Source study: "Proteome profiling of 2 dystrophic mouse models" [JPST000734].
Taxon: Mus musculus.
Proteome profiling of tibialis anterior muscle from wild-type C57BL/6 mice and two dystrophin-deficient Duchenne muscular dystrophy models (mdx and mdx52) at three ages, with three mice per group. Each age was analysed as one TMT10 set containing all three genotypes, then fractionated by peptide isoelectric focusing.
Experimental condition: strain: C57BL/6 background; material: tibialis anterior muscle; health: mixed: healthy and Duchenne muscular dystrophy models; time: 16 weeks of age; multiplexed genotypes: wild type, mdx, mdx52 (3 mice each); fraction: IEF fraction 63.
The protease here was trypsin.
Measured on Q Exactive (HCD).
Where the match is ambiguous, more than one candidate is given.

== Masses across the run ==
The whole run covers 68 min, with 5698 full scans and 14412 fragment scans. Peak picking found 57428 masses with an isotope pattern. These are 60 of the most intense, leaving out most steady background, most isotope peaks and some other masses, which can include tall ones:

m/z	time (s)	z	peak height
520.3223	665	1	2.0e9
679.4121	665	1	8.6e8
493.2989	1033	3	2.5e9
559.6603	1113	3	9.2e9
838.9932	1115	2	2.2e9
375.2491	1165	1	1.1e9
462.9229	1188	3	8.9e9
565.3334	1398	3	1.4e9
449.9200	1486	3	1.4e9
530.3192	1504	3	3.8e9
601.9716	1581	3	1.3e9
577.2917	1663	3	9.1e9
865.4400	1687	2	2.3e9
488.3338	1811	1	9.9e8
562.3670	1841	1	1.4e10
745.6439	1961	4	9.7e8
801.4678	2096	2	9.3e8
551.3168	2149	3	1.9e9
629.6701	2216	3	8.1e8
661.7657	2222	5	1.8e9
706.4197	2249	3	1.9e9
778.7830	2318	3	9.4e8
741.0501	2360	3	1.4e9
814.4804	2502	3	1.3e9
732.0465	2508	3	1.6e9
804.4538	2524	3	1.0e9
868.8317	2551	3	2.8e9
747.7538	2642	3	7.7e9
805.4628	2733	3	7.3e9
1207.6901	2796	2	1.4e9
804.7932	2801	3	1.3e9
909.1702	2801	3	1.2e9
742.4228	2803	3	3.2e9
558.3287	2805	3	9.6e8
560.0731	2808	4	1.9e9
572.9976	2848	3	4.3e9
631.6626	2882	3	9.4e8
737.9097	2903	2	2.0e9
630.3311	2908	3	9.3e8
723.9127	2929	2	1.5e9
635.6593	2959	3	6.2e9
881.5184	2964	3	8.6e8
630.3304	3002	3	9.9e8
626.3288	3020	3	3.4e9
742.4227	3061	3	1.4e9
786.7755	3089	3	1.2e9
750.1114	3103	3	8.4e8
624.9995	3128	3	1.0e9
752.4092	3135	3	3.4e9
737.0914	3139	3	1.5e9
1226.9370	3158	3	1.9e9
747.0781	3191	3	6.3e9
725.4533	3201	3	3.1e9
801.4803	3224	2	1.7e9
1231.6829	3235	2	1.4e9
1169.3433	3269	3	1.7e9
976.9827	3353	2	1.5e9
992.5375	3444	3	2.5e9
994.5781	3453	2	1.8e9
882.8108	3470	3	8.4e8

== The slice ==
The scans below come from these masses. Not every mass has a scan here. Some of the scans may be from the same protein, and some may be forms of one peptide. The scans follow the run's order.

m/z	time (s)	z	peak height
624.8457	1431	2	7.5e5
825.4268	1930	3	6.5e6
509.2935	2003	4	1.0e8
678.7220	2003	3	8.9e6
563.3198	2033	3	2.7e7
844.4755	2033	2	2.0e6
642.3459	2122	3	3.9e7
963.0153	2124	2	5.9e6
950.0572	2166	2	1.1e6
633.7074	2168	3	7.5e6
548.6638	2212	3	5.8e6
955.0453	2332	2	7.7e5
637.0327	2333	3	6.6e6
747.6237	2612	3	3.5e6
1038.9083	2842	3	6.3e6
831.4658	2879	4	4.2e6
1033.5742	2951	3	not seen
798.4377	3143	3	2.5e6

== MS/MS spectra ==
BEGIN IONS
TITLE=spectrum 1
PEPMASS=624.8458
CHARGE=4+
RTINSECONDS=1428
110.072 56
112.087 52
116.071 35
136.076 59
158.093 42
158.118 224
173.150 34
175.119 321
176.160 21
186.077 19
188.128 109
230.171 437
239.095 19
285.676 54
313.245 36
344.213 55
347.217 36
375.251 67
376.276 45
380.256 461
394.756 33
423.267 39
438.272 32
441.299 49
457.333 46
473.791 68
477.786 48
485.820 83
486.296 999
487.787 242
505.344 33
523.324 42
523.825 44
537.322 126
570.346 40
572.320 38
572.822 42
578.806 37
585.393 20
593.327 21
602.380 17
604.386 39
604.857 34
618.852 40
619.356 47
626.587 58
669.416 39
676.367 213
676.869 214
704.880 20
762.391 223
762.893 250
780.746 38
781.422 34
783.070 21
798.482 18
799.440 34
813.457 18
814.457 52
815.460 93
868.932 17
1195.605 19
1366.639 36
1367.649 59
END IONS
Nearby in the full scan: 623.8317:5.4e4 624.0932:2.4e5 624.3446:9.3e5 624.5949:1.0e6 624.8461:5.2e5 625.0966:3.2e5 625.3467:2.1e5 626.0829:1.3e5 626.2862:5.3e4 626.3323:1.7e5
What it could be:
- [TMT6plex]-NSK[TMT6plex]GEVYDGDPDK[TMT6plex]VQR selected as M+2	99%
What each peak is:
* 175.119 = y1
* 380.256 = y4++
* 486.296 = y6++
* 572.320 = y8++
* 344.213 = b1
* 394.756 = b3++
* 423.267 = b4++
* 487.787 = b5++
* 537.322 = b6++
* 618.852 = b7++
* 676.367 = b8++
* 704.880 = b9++
* 762.391 = b10++
* 158.093 = y1-NH3
* 477.786 = y6-NH3++
* 457.333 = internal K[TMT6plex]V
* 570.346 = internal PDK[TMT6plex]
* 585.393 = internal K[TMT6plex]VQ
* 669.416 = internal PDK[TMT6plex]V
* 112.087 = R-NH3 immonium
* 136.076 = Y immonium
* 230.171 = whole tag
* 572.822 = y8++ isotope
* 619.356 = b7++ isotope
* 676.869 = b8++ isotope
* 762.893 = b10++ isotope

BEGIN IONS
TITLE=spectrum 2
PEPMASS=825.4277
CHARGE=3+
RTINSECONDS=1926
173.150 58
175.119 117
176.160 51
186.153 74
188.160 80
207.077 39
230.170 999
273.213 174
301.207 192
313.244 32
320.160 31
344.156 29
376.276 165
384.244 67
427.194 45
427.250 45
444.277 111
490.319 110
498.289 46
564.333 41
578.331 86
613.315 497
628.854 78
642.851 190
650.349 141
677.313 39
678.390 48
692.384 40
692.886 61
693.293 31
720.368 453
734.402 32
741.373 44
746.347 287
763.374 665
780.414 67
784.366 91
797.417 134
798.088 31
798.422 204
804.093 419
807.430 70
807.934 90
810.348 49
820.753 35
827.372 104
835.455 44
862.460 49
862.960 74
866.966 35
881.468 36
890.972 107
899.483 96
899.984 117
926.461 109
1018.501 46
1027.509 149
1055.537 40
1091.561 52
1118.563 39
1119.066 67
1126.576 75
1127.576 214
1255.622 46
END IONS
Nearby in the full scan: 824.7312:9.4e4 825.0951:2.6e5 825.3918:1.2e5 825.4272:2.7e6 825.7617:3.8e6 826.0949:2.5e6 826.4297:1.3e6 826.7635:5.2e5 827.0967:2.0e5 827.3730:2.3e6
What it could be:
- [TMT6plex]-AM[Oxidation]NDQGK[TMT6plex]EVTEFC[Carbamidomethyl]NK[TMT6plex]	99%
What each peak is:
* 376.276 = y1
* 490.319 = y2
* 650.349 = y3
* 797.417 = y4
* 926.461 = y5
* 1027.509 = y6
* 1126.576 = y7
* 1255.622 = y8
* 835.455 = y10++
* 899.483 = y11++
* 301.207 = b1
* 677.313 = b4
* 798.422 = y9-NH3++
* 890.972 = y11-NH3++
* 384.244 = b2-CH4SO
* 498.289 = b3-CH4SO
* 613.315 = b4-CH4SO
* 741.373 = b5-CH4SO
* 273.213 = a1
* 804.093 = precursor-CH4SO+++
* 230.170 = whole tag
* 899.984 = y11++ isotope

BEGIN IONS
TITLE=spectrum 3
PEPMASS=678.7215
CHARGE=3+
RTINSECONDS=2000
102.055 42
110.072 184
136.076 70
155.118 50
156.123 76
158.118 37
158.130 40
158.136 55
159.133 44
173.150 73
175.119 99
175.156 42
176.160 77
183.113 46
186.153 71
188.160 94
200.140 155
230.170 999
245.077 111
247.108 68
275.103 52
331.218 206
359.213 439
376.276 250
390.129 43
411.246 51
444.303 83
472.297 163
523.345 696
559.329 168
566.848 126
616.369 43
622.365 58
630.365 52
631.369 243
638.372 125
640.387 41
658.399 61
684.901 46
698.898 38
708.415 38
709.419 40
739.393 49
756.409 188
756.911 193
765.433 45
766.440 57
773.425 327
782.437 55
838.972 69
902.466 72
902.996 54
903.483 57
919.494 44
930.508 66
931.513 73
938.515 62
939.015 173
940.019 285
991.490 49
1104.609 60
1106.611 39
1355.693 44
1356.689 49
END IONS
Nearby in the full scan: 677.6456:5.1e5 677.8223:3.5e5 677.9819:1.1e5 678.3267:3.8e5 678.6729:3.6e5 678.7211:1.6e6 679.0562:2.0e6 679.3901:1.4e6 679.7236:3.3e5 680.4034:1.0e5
What it could be:
- [TMT6plex]-EISVDEK[TMT6plex]HDFK[TMT6plex]	99%
What each peak is:
* 376.276 = y1
* 523.345 = y2
* 638.372 = y3
* 566.848 = y5++
* 631.369 = y6++
* 359.213 = b1
* 472.297 = b2
* 559.329 = b3
* 658.399 = b4
* 773.425 = b5
* 902.466 = b6
* 630.365 = b7++
* 698.898 = b8++
* 756.409 = b9++
* 622.365 = y6-H2O++
* 640.387 = b4-H2O
* 331.218 = a1
* 444.303 = a2
* 245.077 = internal DE
* 739.393 = internal DEK[TMT6plex]H
* 102.055 = E immonium
* 110.072 = H immonium
* 230.170 = whole tag
* 756.911 = b9++ isotope

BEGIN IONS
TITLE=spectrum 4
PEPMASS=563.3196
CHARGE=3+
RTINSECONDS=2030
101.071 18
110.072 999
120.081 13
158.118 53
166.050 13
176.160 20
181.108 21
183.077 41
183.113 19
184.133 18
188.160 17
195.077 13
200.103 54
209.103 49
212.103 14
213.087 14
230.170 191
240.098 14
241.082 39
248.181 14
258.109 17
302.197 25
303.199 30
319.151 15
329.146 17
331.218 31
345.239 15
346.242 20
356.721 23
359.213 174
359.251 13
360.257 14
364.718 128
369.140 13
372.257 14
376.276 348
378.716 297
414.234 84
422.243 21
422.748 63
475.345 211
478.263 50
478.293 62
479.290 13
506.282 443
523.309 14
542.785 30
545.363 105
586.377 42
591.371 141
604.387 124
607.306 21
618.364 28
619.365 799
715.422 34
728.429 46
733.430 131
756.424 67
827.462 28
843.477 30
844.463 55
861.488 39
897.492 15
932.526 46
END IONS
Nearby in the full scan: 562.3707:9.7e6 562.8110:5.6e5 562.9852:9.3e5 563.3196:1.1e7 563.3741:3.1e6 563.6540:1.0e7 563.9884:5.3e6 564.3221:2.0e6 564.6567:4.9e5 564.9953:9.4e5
What it could be:
- [TMT6plex]-EFLHAQEEVK[TMT6plex]	99%
What each peak is:
* 376.276 = y1
* 475.345 = y2
* 604.387 = y3
* 733.430 = y4
* 861.488 = y5
* 932.526 = y6
* 359.213 = b1
* 506.282 = b2
* 619.365 = b3
* 756.424 = b4
* 378.716 = b4++
* 827.462 = b5
* 414.234 = b5++
* 478.263 = b6++
* 542.785 = b7++
* 607.306 = b8++
* 359.251 = y1-NH3
* 586.377 = y3-H2O
* 715.422 = y4-H2O
* 843.477 = y5-H2O
* 844.463 = y5-NH3
* 422.243 = y5-H2O++
* 331.218 = a1
* 591.371 = a3
* 728.429 = a4
* 181.108 = internal HA-CO
* 200.103 = internal AQ
* 209.103 = internal HA
* 240.098 = internal QE-H2O
* 258.109 = internal QE
* 329.146 = internal AQE
* 101.071 = Q immonium
* 110.072 = H immonium
* 120.081 = F immonium
* 230.170 = whole tag

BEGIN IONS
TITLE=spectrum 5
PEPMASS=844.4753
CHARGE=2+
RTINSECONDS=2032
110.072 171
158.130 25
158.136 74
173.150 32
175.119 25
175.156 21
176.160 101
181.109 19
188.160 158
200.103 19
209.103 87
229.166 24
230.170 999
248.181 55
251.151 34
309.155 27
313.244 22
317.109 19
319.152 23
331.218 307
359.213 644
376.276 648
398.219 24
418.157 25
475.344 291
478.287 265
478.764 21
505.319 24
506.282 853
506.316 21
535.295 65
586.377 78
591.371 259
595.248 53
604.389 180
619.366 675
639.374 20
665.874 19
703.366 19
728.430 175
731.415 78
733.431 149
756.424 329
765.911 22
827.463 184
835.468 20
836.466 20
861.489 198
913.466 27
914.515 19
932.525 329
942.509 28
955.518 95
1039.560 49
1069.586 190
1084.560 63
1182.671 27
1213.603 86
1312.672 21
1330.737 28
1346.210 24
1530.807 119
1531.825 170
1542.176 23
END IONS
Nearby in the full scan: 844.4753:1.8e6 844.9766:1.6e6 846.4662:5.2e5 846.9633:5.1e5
The same neutral mass as scan 4, in a different charge state and at about the same time. The peaks in common include that scan's b4, b5, y1, y2, y3, y4, y5 and y6.
What it could be:
- [TMT6plex]-EFLHAQEEVK[TMT6plex]	99%
What each peak is:
* 376.276 = y1
* 475.344 = y2
* 604.389 = y3
* 733.431 = y4
* 861.489 = y5
* 932.525 = y6
* 1069.586 = y7
* 535.295 = y7++
* 1182.671 = y8
* 359.213 = b1
* 506.282 = b2
* 619.366 = b3
* 756.424 = b4
* 827.463 = b5
* 955.518 = b6
* 1084.560 = b7
* 1213.603 = b8
* 1312.672 = b9
* 586.377 = y3-H2O
* 914.515 = y6-H2O
* 331.218 = a1
* 478.287 = a2
* 591.371 = a3
* 728.430 = a4
* 835.468 = precursor-H2O++
* 181.109 = internal HA-CO
* 200.103 = internal AQ
* 209.103 = internal HA
* 251.151 = internal LH
* 398.219 = internal FLH
* 110.072 = H immonium
* 230.170 = whole tag

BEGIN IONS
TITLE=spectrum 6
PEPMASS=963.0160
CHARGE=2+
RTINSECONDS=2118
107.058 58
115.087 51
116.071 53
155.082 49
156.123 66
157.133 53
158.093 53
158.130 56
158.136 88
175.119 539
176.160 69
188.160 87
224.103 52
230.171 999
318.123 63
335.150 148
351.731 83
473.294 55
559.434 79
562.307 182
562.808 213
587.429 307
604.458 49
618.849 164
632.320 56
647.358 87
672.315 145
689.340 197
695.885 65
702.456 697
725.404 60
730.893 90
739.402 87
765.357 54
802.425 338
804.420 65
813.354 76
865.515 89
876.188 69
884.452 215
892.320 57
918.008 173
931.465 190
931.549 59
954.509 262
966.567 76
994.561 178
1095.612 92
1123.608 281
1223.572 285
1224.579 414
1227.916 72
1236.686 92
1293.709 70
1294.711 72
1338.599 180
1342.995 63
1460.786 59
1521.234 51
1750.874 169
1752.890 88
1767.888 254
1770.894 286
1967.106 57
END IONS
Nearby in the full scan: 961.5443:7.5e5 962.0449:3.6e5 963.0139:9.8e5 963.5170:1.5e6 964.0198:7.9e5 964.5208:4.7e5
What it could be:
- [TMT6plex]-K[TMT6plex]DYEEIGPSIC[Carbamidomethyl]R	99%
What each peak is:
* 175.119 = y1
* 335.150 = y2
* 632.320 = y5
* 689.340 = y6
* 802.425 = y7
* 931.465 = y8
* 1223.572 = y10
* 1338.599 = y11
* 587.429 = b1
* 702.456 = b2
* 865.515 = b3
* 994.561 = b4
* 1123.608 = b5
* 1236.686 = b6
* 618.849 = b6++
* 1293.709 = b7
* 647.358 = b7++
* 695.885 = b8++
* 739.402 = b9++
* 158.093 = y1-NH3
* 318.123 = y2-NH3
* 672.315 = y6-NH3
* 730.893 = b9-NH3++
* 559.434 = a1
* 966.567 = a4
* 1095.612 = a5
* 954.509 = precursor-NH3++
* 155.082 = internal GP
* 230.171 = whole tag
* 1224.579 = y10 isotope
* 1294.711 = b7 isotope

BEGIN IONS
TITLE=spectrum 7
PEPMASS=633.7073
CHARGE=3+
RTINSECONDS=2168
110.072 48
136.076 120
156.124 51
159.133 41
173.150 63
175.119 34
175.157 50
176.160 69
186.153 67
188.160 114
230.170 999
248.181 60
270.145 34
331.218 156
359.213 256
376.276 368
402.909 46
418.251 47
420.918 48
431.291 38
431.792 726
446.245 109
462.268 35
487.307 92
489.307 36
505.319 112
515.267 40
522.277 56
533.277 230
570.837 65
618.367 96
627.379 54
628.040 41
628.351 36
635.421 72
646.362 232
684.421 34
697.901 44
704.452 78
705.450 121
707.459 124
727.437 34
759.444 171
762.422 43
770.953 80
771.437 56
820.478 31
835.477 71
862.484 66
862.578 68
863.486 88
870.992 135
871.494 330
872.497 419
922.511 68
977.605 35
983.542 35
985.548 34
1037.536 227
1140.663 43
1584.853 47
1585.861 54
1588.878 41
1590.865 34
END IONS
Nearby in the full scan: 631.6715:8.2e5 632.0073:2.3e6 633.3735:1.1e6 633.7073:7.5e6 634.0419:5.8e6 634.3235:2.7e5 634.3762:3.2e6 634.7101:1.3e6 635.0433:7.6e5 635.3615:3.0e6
What it could be:
- [TMT6plex]-ESSLLYDK[TMT6plex]EK[TMT6plex]	99%
What each peak is:
* 376.276 = y1
* 505.319 = y2
* 862.578 = y3
* 431.792 = y3++
* 977.605 = y4
* 489.307 = y4++
* 1140.663 = y5
* 570.837 = y5++
* 627.379 = y6++
* 727.437 = y8++
* 770.953 = y9++
* 359.213 = b1
* 446.245 = b2
* 533.277 = b3
* 646.362 = b4
* 759.444 = b5
* 922.511 = b6
* 1037.536 = b7
* 697.901 = b8++
* 762.422 = b9++
* 487.307 = y2-H2O
* 515.267 = b3-H2O
* 628.351 = b4-H2O
* 331.218 = a1
* 418.251 = a2
* 618.367 = a4
* 136.076 = Y immonium
* 230.170 = whole tag

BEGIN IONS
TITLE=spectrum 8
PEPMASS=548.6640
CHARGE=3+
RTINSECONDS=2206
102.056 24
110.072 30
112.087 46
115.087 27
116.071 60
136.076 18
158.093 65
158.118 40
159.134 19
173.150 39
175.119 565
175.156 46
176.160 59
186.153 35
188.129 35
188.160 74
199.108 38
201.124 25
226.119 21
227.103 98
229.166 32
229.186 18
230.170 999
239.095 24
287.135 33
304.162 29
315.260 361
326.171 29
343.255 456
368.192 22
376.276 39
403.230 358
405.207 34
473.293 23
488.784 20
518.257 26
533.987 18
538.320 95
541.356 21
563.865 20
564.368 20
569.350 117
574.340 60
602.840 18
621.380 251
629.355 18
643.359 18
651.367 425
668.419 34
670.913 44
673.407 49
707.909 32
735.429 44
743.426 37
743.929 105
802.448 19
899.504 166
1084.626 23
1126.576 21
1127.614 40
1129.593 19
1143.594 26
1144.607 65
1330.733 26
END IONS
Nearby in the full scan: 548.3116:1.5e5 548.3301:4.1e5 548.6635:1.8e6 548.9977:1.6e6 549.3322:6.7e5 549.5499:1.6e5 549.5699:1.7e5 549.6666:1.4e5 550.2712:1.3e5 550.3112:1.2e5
What it could be:
- [TMT6plex]-LPEVTK[TMT6plex]DVER	99%
What each peak is:
* 175.119 = y1
* 304.162 = y2
* 403.230 = y3
* 518.257 = y4
* 488.784 = y6++
* 538.320 = y7++
* 602.840 = y8++
* 651.367 = y9++
* 343.255 = b1
* 569.350 = b3
* 668.419 = b4
* 563.865 = b6++
* 621.380 = b7++
* 670.913 = b8++
* 735.429 = b9++
* 158.093 = y1-NH3
* 287.135 = y2-NH3
* 315.260 = a1
* 541.356 = a3
* 199.108 = internal PE-CO
* 201.124 = internal VT
* 227.103 = internal PE
* 326.171 = internal PEV
* 473.293 = internal K[TMT6plex]D
* 574.340 = internal TK[TMT6plex]D
* 673.407 = internal VTK[TMT6plex]D
* 899.504 = internal PEVTK[TMT6plex]D
* 102.056 = E immonium
* 112.087 = R-NH3 immonium
* 230.170 = whole tag
* 564.368 = b6++ isotope

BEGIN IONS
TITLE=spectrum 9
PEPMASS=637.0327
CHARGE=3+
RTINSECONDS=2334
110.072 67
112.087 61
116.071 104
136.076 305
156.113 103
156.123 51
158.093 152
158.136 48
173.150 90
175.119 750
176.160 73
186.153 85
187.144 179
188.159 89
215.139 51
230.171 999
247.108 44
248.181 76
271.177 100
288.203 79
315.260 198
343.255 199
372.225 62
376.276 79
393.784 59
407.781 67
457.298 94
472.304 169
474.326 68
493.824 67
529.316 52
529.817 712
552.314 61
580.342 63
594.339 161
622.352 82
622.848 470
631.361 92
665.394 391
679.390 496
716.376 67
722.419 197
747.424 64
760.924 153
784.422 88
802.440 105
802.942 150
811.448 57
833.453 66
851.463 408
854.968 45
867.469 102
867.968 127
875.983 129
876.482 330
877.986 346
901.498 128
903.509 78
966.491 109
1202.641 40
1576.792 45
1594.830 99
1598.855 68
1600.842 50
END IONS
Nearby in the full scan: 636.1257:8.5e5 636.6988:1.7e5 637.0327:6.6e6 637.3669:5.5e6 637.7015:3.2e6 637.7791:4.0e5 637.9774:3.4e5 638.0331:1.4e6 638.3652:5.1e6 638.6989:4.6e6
What it could be:
- [TMT6plex]-LNK[TMT6plex]EDEGLYTIR	99%
What each peak is:
* 175.119 = y1
* 288.203 = y2
* 552.314 = y4
* 665.394 = y5
* 722.419 = y6
* 851.463 = y7
* 966.491 = y8
* 343.255 = b1
* 457.298 = b2
* 407.781 = b3++
* 472.304 = b4++
* 529.817 = b5++
* 594.339 = b6++
* 622.848 = b7++
* 679.390 = b8++
* 760.924 = b9++
* 811.448 = b10++
* 158.093 = y1-NH3
* 271.177 = y2-NH3
* 372.225 = y3-NH3
* 833.453 = y7-H2O
* 802.440 = b10-H2O++
* 315.260 = a1
* 631.361 = precursor-NH3+++
* 187.144 = internal TI-CO
* 215.139 = internal TI
* 716.376 = internal NK[TMT6plex]ED
* 112.087 = R-NH3 immonium
* 136.076 = Y immonium
* 230.171 = whole tag
* 802.942 = b10-H2O++ isotope

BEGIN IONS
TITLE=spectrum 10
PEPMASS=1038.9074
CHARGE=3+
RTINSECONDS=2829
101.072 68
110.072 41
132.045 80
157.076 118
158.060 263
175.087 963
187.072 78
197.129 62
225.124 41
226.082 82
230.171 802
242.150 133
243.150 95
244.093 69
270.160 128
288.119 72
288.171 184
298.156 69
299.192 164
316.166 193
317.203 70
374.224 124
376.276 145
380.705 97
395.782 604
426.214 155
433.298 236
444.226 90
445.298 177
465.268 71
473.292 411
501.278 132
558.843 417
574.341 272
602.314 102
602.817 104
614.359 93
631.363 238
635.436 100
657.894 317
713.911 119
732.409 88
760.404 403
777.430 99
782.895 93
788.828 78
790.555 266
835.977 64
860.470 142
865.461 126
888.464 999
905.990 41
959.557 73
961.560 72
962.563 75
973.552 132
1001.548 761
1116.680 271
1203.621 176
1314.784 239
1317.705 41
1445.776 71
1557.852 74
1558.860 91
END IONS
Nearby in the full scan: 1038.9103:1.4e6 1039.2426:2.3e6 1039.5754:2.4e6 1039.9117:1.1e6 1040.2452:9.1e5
What it could be:
- [TMT6plex]-SGVTGEQIW[Oxidation]LQINEPTPNDK[TMT6plex]GK[TMT6plex]	90%
What each peak is:
* 376.276 = y1
* 433.298 = y2
* 790.555 = y3
* 395.782 = y3++
* 1116.680 = y6
* 558.843 = y6++
* 1314.784 = y8
* 657.894 = y8++
* 835.977 = y11++
* 317.203 = b1
* 374.224 = b2
* 473.292 = b3
* 574.341 = b4
* 631.363 = b5
* 760.404 = b6
* 888.464 = b7
* 1001.548 = b8
* 1203.621 = b9
* 1557.852 = b12
* 445.298 = a3
* 732.409 = a6
* 860.470 = a7
* 973.552 = a8
* 187.072 = internal GE
* 226.082 = internal NE-H2O
* 242.150 = internal QI
* 244.093 = internal NE
* 288.119 = internal TGE
* 288.171 = internal IW[Oxidation]-CO
* 316.166 = internal IW[Oxidation]
* 444.226 = internal QIW[Oxidation]
* 101.072 = Q immonium
* 230.171 = whole tag
* 1558.860 = b12 isotope

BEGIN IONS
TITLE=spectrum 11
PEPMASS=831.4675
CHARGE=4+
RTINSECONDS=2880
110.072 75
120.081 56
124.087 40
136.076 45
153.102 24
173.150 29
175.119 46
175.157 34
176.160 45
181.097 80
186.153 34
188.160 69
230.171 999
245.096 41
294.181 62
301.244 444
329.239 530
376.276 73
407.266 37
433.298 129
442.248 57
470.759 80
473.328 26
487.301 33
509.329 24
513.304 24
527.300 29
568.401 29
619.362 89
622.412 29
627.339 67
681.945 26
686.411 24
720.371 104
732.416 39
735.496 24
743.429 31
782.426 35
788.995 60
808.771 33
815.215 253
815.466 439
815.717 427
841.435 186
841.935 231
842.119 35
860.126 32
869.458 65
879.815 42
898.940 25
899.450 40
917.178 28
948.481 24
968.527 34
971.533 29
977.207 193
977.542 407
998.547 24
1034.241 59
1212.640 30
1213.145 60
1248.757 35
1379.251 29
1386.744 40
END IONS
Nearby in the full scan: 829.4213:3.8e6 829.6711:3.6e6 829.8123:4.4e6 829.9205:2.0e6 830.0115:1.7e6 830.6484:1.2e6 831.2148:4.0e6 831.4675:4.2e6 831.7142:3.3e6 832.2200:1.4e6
What it could be:
- [TMT6plex]-VPM[Oxidation]ILVGNK[TMT6plex]VDLEGEREVSYGEGK[TMT6plex] selected as M+1	95%
What each peak is:
* 376.276 = y1
* 433.298 = y2
* 619.362 = y4
* 782.426 = y5
* 869.458 = y6
* 968.527 = y7
* 627.339 = y9++
* 720.371 = y11++
* 841.435 = y13++
* 898.940 = y14++
* 948.481 = y15++
* 1212.640 = y18++
* 808.771 = y18+++
* 917.178 = y21+++
* 998.547 = y23+++
* 329.239 = b1
* 686.411 = b4
* 509.329 = b3-CH4SO
* 622.412 = b4-CH4SO
* 735.496 = b5-CH4SO
* 301.244 = a1
* 815.215 = precursor-CH4SO++++
* 136.076 = Y immonium
* 230.171 = whole tag
* 815.466 = precursor-CH4SO++++ isotope
* 815.717 = precursor-CH4SO++++ 2nd isotope
* 841.935 = y13++ isotope
* 1213.145 = y18++ isotope

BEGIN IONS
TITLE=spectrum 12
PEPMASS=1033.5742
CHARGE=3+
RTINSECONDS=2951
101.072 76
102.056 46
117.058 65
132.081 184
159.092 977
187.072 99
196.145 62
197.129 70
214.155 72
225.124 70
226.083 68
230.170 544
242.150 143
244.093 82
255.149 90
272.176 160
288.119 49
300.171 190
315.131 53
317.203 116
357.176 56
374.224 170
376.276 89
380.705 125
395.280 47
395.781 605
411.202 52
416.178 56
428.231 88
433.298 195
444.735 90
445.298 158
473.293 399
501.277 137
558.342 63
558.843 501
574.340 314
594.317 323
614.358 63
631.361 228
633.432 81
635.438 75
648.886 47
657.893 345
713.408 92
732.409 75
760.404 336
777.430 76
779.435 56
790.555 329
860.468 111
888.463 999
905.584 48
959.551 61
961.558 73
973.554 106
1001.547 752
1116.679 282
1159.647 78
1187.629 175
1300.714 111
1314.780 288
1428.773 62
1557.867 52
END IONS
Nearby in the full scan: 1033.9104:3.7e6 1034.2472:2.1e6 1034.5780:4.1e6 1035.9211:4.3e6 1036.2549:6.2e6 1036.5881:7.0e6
Against scan 10, this peptide measures about 16.00 Da lighter. Recurring here: scan 10's y1, y2, y3, y3++, y6, y6++, y8 and y8++. Moved by the same mass: that scan's b9 to 1187.629.
What it could be:
- [TMT6plex]-SGVTGEQIWLQINEPTPNDK[TMT6plex]GK[TMT6plex]	99%
What each peak is:
* 376.276 = y1
* 433.298 = y2
* 790.555 = y3
* 395.781 = y3++
* 905.584 = y4
* 1116.679 = y6
* 558.843 = y6++
* 1314.780 = y8
* 657.893 = y8++
* 1557.867 = y10
* 779.435 = y10++
* 317.203 = b1
* 374.224 = b2
* 473.293 = b3
* 574.340 = b4
* 631.361 = b5
* 760.404 = b6
* 888.463 = b7
* 1001.547 = b8
* 1187.629 = b9
* 1300.714 = b10
* 1428.773 = b11
* 648.886 = y8-H2O++
* 713.408 = y9-H2O++
* 445.298 = a3
* 732.409 = a6
* 860.468 = a7
* 973.554 = a8
* 187.072 = internal GE
* 214.155 = internal QI-CO
* 226.083 = internal NE-H2O
* 242.150 = internal QI
* 244.093 = internal NE
* 272.176 = internal IW-CO
* 288.119 = internal TGE
* 300.171 = internal IW
* 315.131 = internal GEQ
* 357.176 = internal INE
* 416.178 = internal TGEQ
* 428.231 = internal QIW
* 101.072 = Q immonium
* 102.056 = E immonium
* 159.092 = W immonium
* 230.170 = whole tag

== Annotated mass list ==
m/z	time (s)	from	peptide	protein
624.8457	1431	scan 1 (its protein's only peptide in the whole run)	[TMT6plex]-NSK[TMT6plex]GEVYDGDPDK[TMT6plex]VQR selected as M+2	Timm44 (rests on one peptide)
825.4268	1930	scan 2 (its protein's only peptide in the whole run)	[TMT6plex]-AM[Oxidation]NDQGK[TMT6plex]EVTEFC[Carbamidomethyl]NK[TMT6plex]	Ptges2 (rests on one peptide)
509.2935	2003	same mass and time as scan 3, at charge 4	[TMT6plex]-EISVDEK[TMT6plex]HDFK[TMT6plex]	Myom1
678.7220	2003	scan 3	[TMT6plex]-EISVDEK[TMT6plex]HDFK[TMT6plex]	Myom1
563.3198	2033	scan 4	[TMT6plex]-EFLHAQEEVK[TMT6plex]	Psmc4
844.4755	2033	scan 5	[TMT6plex]-EFLHAQEEVK[TMT6plex]	Psmc4
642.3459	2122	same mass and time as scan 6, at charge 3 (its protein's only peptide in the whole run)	[TMT6plex]-K[TMT6plex]DYEEIGPSIC[Carbamidomethyl]R	Actr3 (rests on one peptide)
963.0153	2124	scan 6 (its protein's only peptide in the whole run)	[TMT6plex]-K[TMT6plex]DYEEIGPSIC[Carbamidomethyl]R	Actr3 (rests on one peptide)
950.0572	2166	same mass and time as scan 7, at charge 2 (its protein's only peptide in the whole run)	[TMT6plex]-ESSLLYDK[TMT6plex]EK[TMT6plex]	Erap1 (rests on one peptide)
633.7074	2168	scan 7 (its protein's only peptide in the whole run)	[TMT6plex]-ESSLLYDK[TMT6plex]EK[TMT6plex]	Erap1 (rests on one peptide)
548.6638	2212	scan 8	[TMT6plex]-LPEVTK[TMT6plex]DVER	Serpinh1
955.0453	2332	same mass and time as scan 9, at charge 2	[TMT6plex]-LNK[TMT6plex]EDEGLYTIR	Myom1
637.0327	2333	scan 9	[TMT6plex]-LNK[TMT6plex]EDEGLYTIR	Myom1
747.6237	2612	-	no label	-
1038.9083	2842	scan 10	[TMT6plex]-SGVTGEQIW[Oxidation]LQINEPTPNDK[TMT6plex]GK[TMT6plex]	Myom1
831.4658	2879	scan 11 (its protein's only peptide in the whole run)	[TMT6plex]-VPM[Oxidation]ILVGNK[TMT6plex]VDLEGEREVSYGEGK[TMT6plex] selected as M+1	Rap2b (rests on one peptide)
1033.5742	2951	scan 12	[TMT6plex]-SGVTGEQIWLQINEPTPNDK[TMT6plex]GK[TMT6plex]	Myom1
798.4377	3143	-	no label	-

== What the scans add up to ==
- Scans 3, 9, 10 and 12: 3 peptides of Myomesin-1 (Myom1, Q62234). These scans cover residues 452-463, 1379-1389 and 1489-1510 of its 1667 residues.